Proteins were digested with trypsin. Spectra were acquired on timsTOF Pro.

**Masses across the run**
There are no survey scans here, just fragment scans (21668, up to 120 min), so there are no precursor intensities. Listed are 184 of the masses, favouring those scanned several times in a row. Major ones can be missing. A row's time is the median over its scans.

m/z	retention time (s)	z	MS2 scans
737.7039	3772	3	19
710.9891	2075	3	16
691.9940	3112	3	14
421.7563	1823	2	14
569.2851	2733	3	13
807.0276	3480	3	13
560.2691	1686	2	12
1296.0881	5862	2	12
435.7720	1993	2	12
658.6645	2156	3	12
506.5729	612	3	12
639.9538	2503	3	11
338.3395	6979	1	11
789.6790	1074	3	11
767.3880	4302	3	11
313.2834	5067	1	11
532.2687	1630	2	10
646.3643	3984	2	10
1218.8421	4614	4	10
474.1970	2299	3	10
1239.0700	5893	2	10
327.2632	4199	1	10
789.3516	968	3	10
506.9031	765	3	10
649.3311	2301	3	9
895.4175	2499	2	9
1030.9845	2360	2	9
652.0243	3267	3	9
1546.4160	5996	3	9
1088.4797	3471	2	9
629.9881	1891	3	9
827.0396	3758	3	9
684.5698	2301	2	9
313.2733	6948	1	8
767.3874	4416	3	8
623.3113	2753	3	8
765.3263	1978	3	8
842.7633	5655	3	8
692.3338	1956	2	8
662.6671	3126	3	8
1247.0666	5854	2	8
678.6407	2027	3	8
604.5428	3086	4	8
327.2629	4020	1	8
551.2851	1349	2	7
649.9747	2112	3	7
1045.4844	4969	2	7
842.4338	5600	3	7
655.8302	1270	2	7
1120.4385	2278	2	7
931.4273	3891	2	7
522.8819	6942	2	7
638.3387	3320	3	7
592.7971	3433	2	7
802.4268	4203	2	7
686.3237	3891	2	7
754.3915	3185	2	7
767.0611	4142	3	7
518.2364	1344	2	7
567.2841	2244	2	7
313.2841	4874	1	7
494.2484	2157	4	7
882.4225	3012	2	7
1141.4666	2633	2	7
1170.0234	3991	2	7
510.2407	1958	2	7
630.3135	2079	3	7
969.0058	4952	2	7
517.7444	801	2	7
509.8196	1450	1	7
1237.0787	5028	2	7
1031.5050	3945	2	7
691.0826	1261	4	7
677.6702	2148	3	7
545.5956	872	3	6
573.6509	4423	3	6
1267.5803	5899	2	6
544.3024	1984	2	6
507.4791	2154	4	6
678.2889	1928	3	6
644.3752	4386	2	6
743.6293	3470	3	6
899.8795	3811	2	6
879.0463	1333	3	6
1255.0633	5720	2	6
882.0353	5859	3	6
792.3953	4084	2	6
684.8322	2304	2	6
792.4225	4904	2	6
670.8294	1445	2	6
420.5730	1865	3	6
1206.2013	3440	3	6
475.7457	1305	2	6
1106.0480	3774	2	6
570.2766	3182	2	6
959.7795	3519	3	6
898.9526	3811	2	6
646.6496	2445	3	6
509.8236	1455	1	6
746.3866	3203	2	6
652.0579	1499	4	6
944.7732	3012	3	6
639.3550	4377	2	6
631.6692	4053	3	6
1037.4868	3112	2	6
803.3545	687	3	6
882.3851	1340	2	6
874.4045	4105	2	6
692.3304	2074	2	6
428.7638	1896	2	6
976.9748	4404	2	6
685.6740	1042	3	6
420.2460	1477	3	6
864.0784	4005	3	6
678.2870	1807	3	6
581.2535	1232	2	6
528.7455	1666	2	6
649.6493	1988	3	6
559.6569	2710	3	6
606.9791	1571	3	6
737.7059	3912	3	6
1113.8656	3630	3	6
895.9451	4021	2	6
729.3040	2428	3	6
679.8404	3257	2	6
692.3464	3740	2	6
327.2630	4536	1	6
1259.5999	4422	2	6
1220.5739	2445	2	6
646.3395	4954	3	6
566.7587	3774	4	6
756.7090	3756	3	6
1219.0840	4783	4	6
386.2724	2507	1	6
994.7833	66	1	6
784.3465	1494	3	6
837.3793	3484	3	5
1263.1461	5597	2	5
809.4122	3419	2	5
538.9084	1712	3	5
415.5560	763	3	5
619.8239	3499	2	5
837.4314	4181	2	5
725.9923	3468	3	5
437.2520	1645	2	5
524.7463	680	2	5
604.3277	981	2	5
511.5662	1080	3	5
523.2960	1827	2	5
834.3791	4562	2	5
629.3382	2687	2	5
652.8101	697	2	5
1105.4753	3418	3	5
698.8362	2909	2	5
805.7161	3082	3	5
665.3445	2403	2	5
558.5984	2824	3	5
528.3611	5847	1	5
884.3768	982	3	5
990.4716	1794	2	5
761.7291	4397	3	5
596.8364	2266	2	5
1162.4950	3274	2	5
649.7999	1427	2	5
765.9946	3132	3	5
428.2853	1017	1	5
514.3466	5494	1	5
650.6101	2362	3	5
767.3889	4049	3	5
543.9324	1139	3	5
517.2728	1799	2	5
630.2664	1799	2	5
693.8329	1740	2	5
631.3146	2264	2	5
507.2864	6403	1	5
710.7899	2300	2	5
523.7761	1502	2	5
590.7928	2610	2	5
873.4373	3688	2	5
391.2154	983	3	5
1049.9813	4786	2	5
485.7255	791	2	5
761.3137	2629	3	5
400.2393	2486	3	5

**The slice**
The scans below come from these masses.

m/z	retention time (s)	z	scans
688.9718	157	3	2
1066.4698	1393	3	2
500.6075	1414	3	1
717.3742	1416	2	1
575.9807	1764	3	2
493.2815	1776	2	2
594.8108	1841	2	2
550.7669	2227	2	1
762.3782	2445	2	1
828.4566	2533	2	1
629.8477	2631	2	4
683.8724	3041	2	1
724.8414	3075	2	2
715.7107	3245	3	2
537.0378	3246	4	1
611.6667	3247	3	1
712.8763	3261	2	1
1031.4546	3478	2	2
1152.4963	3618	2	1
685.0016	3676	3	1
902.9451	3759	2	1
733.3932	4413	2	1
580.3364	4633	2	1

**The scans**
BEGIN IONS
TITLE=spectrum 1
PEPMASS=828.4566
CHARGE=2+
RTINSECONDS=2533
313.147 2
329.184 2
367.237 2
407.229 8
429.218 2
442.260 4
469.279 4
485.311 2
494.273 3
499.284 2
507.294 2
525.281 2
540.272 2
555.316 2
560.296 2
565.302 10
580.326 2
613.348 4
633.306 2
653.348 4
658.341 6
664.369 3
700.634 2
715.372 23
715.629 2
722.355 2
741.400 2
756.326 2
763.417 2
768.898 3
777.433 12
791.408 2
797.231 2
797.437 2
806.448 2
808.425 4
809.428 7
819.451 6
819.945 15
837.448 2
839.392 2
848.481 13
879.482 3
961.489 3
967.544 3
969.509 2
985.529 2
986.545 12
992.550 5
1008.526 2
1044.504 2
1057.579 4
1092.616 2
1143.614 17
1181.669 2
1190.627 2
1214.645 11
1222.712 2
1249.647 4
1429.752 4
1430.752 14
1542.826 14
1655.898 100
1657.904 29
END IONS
Ranked matches:
#1 IINTASAHALVASPYK - near certain
Interpreted peaks:
1655.898: p
715.372: y14++
1143.614: y11
819.945: p-NH3++
1542.826: y15
848.481: y8
1214.645: y12
565.302: y5
407.229: y3
658.341: y13++
819.451: p-H2O++
992.550: b10
442.260: b4
1429.752: y14
808.425: b8
664.369: y6
879.482: b9
967.544: y9-H2O
985.529: y9
791.408: b8-NH3
763.417: y15-NH3++
329.184: int. INT

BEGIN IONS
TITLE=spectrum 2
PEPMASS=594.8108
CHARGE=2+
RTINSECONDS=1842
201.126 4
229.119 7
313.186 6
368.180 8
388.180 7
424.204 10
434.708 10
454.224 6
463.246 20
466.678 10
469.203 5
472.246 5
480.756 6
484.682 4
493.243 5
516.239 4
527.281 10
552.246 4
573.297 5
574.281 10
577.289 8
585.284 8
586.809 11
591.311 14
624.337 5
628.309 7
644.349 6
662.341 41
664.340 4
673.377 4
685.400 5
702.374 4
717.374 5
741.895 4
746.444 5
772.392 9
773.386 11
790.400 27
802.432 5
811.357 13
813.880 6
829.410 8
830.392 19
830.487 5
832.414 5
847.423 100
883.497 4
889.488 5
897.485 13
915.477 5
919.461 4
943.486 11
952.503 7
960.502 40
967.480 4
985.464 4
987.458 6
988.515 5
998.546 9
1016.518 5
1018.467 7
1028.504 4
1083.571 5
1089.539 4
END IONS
Ranked matches:
#1 DLLGQAQTGTGK - near certain
Interpreted peaks:
847.423: y9
662.341: y7
960.502: y10
790.400: y8
463.246: y5
830.392: y9-NH3
591.311: y6
773.386: y8-NH3
943.486: y10-NH3
574.281: y6-NH3
527.281: b5
772.392: y8-H2O
829.410: y9-H2O
229.119: b2
388.180: int. QTGT
480.756: y10++
573.297: y6-H2O
472.246: y10-NH3++
201.126: a2
967.480: b10-H2O

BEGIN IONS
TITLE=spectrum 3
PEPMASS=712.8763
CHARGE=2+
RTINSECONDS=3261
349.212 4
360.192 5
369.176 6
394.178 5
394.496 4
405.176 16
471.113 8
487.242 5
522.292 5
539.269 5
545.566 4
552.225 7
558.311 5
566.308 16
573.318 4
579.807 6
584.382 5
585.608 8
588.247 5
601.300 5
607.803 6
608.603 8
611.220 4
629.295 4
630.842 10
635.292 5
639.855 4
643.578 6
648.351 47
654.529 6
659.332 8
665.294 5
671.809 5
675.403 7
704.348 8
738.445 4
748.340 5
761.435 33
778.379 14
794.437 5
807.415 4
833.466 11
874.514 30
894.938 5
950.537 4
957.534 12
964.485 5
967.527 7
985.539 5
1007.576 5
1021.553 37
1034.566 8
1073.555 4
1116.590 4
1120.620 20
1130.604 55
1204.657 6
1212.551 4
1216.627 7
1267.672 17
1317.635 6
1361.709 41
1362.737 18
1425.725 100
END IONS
Ranked matches:
#1 FFPAEASGGVTTLK - toss-up
Interpreted peaks:
1130.604: y12
833.466: y9
704.348: p-NH3++
675.403: y7

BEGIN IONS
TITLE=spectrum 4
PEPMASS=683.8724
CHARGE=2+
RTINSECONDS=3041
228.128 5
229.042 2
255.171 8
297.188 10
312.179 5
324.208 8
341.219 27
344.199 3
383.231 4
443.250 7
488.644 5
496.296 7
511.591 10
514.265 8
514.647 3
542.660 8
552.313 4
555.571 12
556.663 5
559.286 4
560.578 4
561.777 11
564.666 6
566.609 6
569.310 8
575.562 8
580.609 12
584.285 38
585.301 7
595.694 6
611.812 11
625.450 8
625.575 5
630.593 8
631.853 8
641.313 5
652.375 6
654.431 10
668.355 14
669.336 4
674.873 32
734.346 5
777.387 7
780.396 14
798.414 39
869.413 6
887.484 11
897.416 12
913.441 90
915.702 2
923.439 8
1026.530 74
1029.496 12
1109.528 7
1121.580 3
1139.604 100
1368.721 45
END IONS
Ranked matches:
#1 NLLIDITGNTHR - near certain
Interpreted peaks:
1139.604: y10
913.441: y8
1026.530: y9
798.414: y7
584.285: y5
674.873: p-H2O++
341.219: b3
780.396: y7-H2O
228.128: b2
312.179: y2
1121.580: y10-H2O

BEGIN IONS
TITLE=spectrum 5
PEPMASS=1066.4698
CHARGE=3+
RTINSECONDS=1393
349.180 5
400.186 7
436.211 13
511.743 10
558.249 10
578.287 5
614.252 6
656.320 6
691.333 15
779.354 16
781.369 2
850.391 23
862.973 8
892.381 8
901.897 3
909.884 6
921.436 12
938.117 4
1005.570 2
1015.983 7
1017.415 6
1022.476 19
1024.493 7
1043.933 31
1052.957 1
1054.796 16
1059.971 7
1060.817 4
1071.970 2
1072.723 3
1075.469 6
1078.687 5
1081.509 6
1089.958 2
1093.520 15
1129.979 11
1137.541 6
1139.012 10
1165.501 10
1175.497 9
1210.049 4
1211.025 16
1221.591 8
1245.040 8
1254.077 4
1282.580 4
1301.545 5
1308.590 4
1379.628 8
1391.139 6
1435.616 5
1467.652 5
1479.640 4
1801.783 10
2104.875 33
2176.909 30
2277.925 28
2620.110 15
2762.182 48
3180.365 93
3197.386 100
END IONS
Ranked matches:
#1 AASTSSASSSSRSNSEAYSASQATAASNAASSSR - very likely
Interpreted peaks:
3197.386: p
2762.182: b30
2104.875: b22
1043.933: b22-H2O++
850.391: y9
1022.476: y11
779.354: y8
1093.520: y12
2620.110: b28
436.211: y4
921.436: y10
1129.979: b24-H2O++
558.249: b7-H2O
1139.012: b24++
1165.501: b25-H2O++
511.743: y11++
1801.783: b19-NH3
1379.628: y15
1221.591: y13
1245.040: b27-NH3++
400.186: b5-H2O
1137.541: y23++
909.884: b19++
1301.545: b28-H2O++
349.180: y3
578.287: y6
1479.640: b16-H2O
1308.590: y14
1210.049: b26++
1060.817: p-NH3+++
1052.957: b22++

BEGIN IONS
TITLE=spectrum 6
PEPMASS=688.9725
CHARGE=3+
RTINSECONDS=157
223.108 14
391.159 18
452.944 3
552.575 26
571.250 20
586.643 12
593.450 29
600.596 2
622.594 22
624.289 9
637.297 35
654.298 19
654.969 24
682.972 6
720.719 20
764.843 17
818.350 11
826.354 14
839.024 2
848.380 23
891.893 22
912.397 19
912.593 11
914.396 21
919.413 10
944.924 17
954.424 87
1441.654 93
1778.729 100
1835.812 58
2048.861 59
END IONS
Ranked matches:
#1 SAAGSYSGSRTGASSNTSSSSR - toss-up
Interpreted peaks:
1441.654: b16
1835.812: y19
571.250: y12++
912.397: y9
944.924: y20-H2O++
764.843: y16++
624.289: y6
682.972: p-H2O+++

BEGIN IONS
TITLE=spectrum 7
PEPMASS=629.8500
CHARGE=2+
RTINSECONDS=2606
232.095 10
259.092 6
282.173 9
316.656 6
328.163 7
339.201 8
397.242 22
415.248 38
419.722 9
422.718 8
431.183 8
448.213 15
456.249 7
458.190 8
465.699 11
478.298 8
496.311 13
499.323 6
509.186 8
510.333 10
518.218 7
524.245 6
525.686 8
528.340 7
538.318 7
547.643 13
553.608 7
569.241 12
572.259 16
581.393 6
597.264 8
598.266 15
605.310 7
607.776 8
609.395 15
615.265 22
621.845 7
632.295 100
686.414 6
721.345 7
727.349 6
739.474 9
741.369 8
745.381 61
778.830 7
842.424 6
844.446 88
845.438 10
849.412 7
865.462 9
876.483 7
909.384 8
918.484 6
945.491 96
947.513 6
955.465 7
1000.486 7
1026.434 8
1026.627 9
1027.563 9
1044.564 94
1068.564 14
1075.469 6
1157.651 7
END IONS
Ranked matches:
#1 TIVTVLPSSGER - near certain
Interpreted peaks:
632.295: y6
945.491: y9
1044.564: y10
844.446: y8
745.381: y7
415.248: b4
397.242: b4-H2O
615.265: y6-NH3
448.213: y4
609.395: b6-H2O
496.311: b5-H2O
431.183: y4-NH3
518.218: y5-NH3
1157.651: y11
316.656: y6++

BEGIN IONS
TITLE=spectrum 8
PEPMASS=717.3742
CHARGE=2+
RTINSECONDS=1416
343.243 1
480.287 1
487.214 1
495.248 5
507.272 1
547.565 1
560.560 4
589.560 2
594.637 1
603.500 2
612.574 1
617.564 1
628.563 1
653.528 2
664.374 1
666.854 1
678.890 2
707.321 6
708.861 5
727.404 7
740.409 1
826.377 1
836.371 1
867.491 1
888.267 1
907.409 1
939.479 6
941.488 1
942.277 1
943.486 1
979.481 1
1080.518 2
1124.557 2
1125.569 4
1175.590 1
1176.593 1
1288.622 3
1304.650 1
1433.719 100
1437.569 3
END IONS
Ranked matches:
#1 TRIGVAEPDGQYK - near certain
Interpreted peaks:
1433.719: p
727.404: b7
939.479: b9
707.321: y6
708.861: p-NH3++
495.248: y4
1124.557: b11
836.371: y7
1176.593: y11
979.481: b10-NH3
666.854: y12++
907.409: y8
343.243: a3

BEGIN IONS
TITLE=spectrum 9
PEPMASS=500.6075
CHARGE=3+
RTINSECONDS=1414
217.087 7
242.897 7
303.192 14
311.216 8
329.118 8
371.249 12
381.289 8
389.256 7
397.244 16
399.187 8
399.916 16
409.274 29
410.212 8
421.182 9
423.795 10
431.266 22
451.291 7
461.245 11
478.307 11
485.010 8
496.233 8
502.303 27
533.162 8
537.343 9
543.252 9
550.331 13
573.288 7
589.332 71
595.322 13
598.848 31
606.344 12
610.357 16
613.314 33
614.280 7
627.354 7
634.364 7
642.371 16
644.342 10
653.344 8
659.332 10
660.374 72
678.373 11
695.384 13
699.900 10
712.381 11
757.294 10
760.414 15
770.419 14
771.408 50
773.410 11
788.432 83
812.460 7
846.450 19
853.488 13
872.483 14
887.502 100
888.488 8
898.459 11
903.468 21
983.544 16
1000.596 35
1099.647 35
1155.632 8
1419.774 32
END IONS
Ranked matches:
#1 TDSPVIVQASAGARK - near certain
Interpreted peaks:
887.502: y9
788.432: y8
660.374: y7
589.332: y6
771.408: y8-NH3
1099.647: y11
1000.596: y10
613.314: b6
598.848: y12++
502.303: y5
431.266: y4
642.371: y13++
983.544: y10-NH3
397.244: int. SPVI
770.419: y8-H2O
550.331: y11++
712.381: b7
699.900: y14++
399.187: int. DSPV

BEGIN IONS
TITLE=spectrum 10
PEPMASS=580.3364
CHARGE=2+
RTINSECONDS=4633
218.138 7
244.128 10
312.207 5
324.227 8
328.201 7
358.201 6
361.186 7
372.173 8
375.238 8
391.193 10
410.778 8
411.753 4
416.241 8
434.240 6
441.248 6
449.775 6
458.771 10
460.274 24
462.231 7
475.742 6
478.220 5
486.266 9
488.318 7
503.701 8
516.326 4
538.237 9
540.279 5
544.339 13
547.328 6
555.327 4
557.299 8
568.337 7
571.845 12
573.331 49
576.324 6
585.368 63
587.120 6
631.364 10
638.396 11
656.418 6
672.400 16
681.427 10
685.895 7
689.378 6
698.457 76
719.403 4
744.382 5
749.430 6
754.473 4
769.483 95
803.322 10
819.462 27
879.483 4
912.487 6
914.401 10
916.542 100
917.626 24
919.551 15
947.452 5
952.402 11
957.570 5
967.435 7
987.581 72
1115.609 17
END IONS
Ranked matches:
#1 TAAFALPLLSR - near certain
Interpreted peaks:
916.542: y8
769.483: y7
698.457: y6
987.581: y9
585.368: y5
681.427: y6-NH3
244.128: b3
391.193: b4
324.227: int. LPL
375.238: y3
557.299: b6-H2O
568.337: y5-NH3
361.186: int. AAFA
462.231: b5
488.318: y4
434.240: a5
358.201: y3-NH3
449.775: y8-H2O++

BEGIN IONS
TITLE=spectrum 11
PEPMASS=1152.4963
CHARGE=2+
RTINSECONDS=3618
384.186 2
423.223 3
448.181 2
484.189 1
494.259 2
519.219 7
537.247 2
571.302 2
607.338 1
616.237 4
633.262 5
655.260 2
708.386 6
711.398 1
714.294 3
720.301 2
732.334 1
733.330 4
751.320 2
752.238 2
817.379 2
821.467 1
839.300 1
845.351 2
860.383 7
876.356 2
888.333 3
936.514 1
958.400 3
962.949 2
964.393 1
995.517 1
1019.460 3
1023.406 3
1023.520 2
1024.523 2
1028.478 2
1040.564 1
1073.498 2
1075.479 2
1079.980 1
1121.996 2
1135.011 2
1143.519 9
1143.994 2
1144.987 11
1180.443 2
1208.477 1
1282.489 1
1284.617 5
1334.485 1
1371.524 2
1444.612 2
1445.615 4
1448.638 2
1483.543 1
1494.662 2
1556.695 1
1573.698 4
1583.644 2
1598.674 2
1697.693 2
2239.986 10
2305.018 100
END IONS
Ranked matches:
#1 M[Oxidation]TQAANVQC[Carbamidomethyl]C[Carbamidomethyl]TSDITLAEFK - very likely
Interpreted peaks:
1143.519: p-H2O++
860.383: b8
519.219: b5
708.386: y6
1284.617: y11
633.262: b6
616.237: b6-NH3
1445.615: y12 isotope
714.294: y12-NH3++
423.223: y3
1019.460: y18-H2O++
448.181: b4
1444.612: y12
384.186: b4-CH4SO
1697.693: b15
1028.478: y18++
1180.443: b10
494.259: y4
1143.994: p-NH3++
1024.523: y9 isotope
1023.520: y9
732.334: b7
1483.543: b13
607.338: y5
821.467: y7
936.514: y8

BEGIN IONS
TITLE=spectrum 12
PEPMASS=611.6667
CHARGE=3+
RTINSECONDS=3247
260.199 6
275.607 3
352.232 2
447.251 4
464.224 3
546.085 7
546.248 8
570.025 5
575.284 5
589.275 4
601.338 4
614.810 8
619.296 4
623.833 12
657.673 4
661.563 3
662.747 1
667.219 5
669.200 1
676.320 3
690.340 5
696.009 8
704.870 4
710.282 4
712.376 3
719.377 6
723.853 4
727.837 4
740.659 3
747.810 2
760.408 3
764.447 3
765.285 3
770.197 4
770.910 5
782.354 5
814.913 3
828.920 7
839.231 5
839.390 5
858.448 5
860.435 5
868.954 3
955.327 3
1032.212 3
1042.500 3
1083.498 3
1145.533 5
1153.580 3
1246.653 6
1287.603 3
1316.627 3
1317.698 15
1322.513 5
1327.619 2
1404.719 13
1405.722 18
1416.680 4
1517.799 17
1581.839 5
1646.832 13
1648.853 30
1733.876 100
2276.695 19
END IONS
Ranked matches:
#1 VSEISAERIEDATTALK - very likely
Interpreted peaks:
1733.876: y16
1405.722: y13 isotope
1517.799: y14
1317.698: y12
1404.719: y13
1646.832: y15
623.833: y11++
719.377: y7
1246.653: y11
260.199: y2
858.448: y16-H2O++
814.913: y15-H2O++

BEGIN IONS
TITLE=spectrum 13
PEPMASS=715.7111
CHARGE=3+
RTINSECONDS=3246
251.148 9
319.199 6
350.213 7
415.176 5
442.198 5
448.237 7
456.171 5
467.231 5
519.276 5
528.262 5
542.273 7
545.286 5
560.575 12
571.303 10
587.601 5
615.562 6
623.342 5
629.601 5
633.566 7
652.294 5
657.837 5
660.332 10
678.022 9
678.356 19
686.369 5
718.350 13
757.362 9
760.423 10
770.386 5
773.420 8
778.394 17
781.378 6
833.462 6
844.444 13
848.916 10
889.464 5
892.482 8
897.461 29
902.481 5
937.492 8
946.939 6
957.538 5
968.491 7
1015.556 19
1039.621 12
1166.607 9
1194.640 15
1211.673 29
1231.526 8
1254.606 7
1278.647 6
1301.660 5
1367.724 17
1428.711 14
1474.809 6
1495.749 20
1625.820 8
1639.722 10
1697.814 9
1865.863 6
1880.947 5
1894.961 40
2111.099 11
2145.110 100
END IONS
Ranked matches:
#1 LHVVAEELSAQAHQIAETAK - near certain
Interpreted peaks:
2145.110: p
1894.961: y18
897.461: y8
1495.749: b14-H2O
778.394: b7
1367.724: y13
760.423: y7
848.916: y16++
251.148: b2
1625.820: y15
968.491: y9
448.237: y4
350.213: b3
319.199: y3
889.464: y17-H2O++
519.276: y5

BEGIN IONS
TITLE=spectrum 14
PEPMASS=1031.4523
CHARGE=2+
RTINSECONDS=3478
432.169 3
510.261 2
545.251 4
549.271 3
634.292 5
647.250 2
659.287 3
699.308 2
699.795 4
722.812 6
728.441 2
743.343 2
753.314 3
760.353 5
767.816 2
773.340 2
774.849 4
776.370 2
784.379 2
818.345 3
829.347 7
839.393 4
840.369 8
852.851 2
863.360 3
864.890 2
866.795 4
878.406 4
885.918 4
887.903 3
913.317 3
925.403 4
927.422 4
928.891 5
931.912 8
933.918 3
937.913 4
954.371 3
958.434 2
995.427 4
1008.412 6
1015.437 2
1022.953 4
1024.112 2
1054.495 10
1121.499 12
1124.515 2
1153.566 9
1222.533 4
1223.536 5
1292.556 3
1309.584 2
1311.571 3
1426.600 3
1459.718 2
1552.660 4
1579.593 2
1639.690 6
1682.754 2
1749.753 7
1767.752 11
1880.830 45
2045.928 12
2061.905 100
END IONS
Ranked matches:
#1 GFESGRC[Carbamidomethyl]DVLTSDQSQLY - near certain
Interpreted peaks:
2061.905: p
1880.830: b17
1121.499: b10
1767.752: b16
1054.495: y9
1153.566: y10
931.912: b17-H2O++
840.369: y7
1749.753: b16-H2O
1639.690: b15
1008.412: b9
634.292: b6
1223.536: b11 isotope
1222.533: b11
1022.953: p-NH3++
1552.660: b14
432.169: int. TSDQ
1292.556: b12-NH3
864.890: y15++
1309.584: b12

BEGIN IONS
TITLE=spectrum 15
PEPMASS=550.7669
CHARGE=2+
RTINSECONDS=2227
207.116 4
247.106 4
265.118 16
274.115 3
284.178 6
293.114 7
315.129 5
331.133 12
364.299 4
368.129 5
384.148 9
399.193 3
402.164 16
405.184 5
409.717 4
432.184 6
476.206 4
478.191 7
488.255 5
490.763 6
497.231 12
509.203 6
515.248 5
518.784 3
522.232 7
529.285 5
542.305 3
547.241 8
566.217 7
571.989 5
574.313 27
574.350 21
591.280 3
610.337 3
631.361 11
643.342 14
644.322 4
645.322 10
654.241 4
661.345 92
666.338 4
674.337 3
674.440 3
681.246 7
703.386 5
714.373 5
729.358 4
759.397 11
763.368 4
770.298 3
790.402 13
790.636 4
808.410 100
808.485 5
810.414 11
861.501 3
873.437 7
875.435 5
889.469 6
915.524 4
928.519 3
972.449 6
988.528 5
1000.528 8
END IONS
Ranked matches:
#1 EYFSGDAALK - very likely
Interpreted peaks:
808.410: y8
661.345: y7
574.313: y6
265.118: a2
643.342: y7-H2O
790.402: y8-H2O
566.217: b5-H2O
293.114: b2
681.246: b6-H2O
509.203: b4-H2O
315.129: int. GDAA
644.322: y7-NH3
770.298: b7

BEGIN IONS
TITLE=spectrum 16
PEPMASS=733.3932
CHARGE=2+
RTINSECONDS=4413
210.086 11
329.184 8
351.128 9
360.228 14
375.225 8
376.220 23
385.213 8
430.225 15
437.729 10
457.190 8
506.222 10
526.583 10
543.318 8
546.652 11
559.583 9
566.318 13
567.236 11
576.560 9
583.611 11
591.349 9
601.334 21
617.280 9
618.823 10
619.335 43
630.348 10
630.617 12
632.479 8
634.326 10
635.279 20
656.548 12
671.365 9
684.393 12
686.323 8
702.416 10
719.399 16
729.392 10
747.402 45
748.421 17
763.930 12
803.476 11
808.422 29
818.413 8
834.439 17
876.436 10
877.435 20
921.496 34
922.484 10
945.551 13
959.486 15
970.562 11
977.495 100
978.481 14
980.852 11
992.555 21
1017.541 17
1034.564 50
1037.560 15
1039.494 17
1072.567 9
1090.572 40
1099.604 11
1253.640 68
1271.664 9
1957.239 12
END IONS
Ranked matches:
#1 LVYITEQFPDLK - near certain
Interpreted peaks:
977.495: y8
1253.640: y10
747.402: y6
619.335: y5
1090.572: y9
376.220: b3
601.334: y5-H2O
719.399: b6
959.486: y8-H2O
618.823: y10-NH3++
729.392: y6-H2O
876.436: y7
506.222: int. TEQF
1072.567: y9-H2O
375.225: y3

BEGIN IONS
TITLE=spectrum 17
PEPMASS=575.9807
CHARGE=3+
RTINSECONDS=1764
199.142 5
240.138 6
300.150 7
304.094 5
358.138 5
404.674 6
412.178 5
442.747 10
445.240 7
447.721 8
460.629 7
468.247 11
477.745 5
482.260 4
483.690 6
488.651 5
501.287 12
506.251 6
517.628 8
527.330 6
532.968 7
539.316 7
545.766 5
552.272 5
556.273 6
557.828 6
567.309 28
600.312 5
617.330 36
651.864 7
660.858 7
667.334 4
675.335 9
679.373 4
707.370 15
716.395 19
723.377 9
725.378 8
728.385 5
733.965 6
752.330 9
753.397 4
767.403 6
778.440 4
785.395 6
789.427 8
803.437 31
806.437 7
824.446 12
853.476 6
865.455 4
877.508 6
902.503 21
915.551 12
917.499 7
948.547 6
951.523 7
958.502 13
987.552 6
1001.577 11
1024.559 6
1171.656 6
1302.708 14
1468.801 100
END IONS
Ranked matches: unassigned

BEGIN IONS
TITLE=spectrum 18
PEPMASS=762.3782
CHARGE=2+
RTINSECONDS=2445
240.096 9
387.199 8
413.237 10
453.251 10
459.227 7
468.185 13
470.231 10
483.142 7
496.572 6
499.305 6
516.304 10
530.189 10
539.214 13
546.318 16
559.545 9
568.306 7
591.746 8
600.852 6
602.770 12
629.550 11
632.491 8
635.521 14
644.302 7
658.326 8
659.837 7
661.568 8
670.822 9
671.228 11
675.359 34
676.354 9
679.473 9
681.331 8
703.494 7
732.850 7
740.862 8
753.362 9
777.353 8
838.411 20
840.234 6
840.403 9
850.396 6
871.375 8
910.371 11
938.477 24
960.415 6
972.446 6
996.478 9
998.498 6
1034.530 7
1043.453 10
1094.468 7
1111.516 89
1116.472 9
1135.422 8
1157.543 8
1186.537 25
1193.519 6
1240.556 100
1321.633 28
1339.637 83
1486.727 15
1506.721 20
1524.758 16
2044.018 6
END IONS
Ranked matches:
#1 AIVEDGTYETINAK - very likely
Interpreted peaks:
1240.556: y11
1111.516: y10
1339.637: y12
675.359: y6
838.411: y7
546.318: y5
470.231: y8++
413.237: b4
753.362: p-H2O++
996.478: y9
658.326: y6-NH3
960.415: b9-H2O

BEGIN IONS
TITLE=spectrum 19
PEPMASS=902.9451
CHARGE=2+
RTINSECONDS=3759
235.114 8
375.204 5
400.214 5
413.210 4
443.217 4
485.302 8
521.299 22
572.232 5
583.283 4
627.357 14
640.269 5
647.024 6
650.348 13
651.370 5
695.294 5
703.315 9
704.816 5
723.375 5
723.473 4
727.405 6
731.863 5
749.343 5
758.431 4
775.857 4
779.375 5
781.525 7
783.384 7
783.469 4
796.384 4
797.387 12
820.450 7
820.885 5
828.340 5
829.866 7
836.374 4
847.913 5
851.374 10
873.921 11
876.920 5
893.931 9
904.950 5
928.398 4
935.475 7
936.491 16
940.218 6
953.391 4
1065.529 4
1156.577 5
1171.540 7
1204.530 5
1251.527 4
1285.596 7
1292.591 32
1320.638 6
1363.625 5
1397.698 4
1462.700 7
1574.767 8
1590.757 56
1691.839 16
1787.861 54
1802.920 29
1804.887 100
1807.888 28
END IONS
Ranked matches:
#1 ITQGLNNEDGLELNFK - near certain
Interpreted peaks:
1804.887: p
1590.757: y14
1292.591: y11
521.299: y4
1691.839: y15
627.357: b6
650.348: y5
893.931: p-H2O++
820.450: y7
1462.700: y13
935.475: y8
723.375: b7-H2O
400.214: b4
731.863: y13++
1397.698: b13
413.210: int. QGLN

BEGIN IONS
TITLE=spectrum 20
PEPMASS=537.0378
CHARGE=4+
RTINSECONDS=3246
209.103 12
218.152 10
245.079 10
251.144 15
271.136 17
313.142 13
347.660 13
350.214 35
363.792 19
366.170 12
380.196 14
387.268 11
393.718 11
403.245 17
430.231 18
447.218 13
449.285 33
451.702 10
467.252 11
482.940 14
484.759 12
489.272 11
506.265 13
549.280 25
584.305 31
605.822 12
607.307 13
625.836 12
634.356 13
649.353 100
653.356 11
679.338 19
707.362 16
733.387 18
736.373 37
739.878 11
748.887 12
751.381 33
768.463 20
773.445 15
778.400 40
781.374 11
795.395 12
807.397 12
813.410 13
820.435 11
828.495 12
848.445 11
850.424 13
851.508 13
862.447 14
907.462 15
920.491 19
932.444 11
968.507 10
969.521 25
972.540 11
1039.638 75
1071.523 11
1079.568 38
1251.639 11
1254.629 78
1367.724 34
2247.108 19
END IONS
Same neutral mass as scan 13, in a different charge state and at about the same time. The peaks in common include scan 13's b2, b3, b7, y9 and y13.
Ranked matches:
#1 LHVVAEELSAQAHQIAETAK - very likely
Interpreted peaks:
649.353: b6
1254.629: y12
778.400: b7
1079.568: y10-NH3
350.214: b3
1367.724: y13
449.285: b4
584.305: y11++
430.231: y4-H2O
251.144: b2
813.410: y15++
484.759: y9++
748.887: y14++
739.878: y14-H2O++
968.507: y9
218.152: y2

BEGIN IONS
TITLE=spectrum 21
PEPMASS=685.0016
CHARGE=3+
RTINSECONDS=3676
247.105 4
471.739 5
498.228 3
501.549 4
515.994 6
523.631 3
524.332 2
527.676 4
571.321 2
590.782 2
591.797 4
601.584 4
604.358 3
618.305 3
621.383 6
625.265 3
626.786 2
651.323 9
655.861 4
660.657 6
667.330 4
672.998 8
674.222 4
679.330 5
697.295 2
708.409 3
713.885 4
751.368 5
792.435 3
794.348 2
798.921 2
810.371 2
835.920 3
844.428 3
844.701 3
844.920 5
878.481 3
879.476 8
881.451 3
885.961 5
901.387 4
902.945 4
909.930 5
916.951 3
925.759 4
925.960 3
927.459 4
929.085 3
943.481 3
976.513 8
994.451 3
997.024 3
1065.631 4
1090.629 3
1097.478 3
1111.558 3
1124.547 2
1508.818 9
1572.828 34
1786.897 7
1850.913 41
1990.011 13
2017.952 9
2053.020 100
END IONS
Ranked matches:
#1 TTYDFDRLVSM[Oxidation]SPHVLR - near certain
Interpreted peaks:
2053.020: p
1850.913: y15
1572.828: y13
1508.818: y13-CH4SO
651.323: y16+++
621.383: y5
679.330: p-NH3+++
471.739: y8++
655.861: y11++
708.409: y6
878.481: y8-CH4SO
1090.629: y10-CH4SO
835.920: y14-NH3++
925.960: y15++
916.951: y15-H2O++
1111.558: b9
604.358: y5-NH3
844.428: y14++
994.451: b8-H2O
498.228: b8-NH3++
590.782: b10-H2O++
524.332: y4

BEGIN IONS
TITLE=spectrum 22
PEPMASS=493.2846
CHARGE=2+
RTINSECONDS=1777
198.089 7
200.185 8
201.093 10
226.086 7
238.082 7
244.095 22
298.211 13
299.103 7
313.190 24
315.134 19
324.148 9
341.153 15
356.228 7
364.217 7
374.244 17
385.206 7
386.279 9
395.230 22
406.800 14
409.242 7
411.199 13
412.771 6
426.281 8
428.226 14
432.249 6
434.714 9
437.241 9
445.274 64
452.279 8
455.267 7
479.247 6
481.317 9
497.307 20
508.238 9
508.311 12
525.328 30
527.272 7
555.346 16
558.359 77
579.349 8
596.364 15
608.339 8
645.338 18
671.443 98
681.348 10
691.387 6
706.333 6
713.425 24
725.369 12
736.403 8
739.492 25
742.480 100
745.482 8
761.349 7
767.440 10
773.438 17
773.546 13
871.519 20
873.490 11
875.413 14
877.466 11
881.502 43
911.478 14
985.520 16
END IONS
Ranked matches:
#1 NEALIAQVK - near certain
Interpreted peaks:
742.480: y7
671.443: y6
558.359: y5
445.274: y4
244.095: b2
871.519: y8
315.134: b3
374.244: y3
298.211: int. ALI
226.086: b2-H2O
356.228: y3-H2O

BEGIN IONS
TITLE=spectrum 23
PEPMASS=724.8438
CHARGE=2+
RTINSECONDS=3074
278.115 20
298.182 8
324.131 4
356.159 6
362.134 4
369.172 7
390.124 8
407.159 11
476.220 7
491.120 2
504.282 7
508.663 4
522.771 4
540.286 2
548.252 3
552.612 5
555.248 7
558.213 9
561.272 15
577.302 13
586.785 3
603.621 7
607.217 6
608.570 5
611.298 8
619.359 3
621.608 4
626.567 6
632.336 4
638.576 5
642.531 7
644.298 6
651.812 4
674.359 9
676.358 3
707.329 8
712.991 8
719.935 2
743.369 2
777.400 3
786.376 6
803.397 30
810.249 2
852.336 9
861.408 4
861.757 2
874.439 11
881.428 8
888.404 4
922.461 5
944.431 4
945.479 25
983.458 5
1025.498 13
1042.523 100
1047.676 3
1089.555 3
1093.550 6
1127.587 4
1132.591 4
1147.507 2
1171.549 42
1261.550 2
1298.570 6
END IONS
Ranked matches:
#1 YNEPAAELAWER - near certain
Interpreted peaks:
1042.523: y9
803.397: y6
945.479: y8
278.115: b2
561.272: y4
1025.498: y9-NH3
874.439: y7
407.159: b3
558.213: b5-NH3
674.359: y5
390.124: b3-NH3
369.172: int. EPAA
786.376: y6-NH3
888.404: b8

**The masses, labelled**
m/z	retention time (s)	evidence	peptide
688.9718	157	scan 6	SAAGSYSGSRTGASSNTSSSSR (uncertain)
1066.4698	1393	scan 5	AASTSSASSSSRSNSEAYSASQATAASNAASSSR
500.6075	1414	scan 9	TDSPVIVQASAGARK
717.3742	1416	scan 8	TRIGVAEPDGQYK
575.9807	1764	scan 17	not assigned
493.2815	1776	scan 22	NEALIAQVK
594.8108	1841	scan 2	DLLGQAQTGTGK
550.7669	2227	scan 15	EYFSGDAALK
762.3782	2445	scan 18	AIVEDGTYETINAK
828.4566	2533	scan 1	IINTASAHALVASPYK
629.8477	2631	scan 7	TIVTVLPSSGER
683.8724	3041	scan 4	NLLIDITGNTHR
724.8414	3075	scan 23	YNEPAAELAWER
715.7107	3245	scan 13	LHVVAEELSAQAHQIAETAK
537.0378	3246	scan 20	LHVVAEELSAQAHQIAETAK
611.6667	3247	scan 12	VSEISAERIEDATTALK
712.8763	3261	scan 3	FFPAEASGGVTTLK (uncertain)
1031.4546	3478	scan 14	GFESGRC[Carbamidomethyl]DVLTSDQSQLY
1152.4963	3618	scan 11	M[Oxidation]TQAANVQC[Carbamidomethyl]C[Carbamidomethyl]TSDITLAEFK
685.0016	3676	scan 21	TTYDFDRLVSM[Oxidation]SPHVLR
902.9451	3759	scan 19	ITQGLNNEDGLELNFK
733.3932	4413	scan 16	LVYITEQFPDLK
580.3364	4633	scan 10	TAAFALPLLSR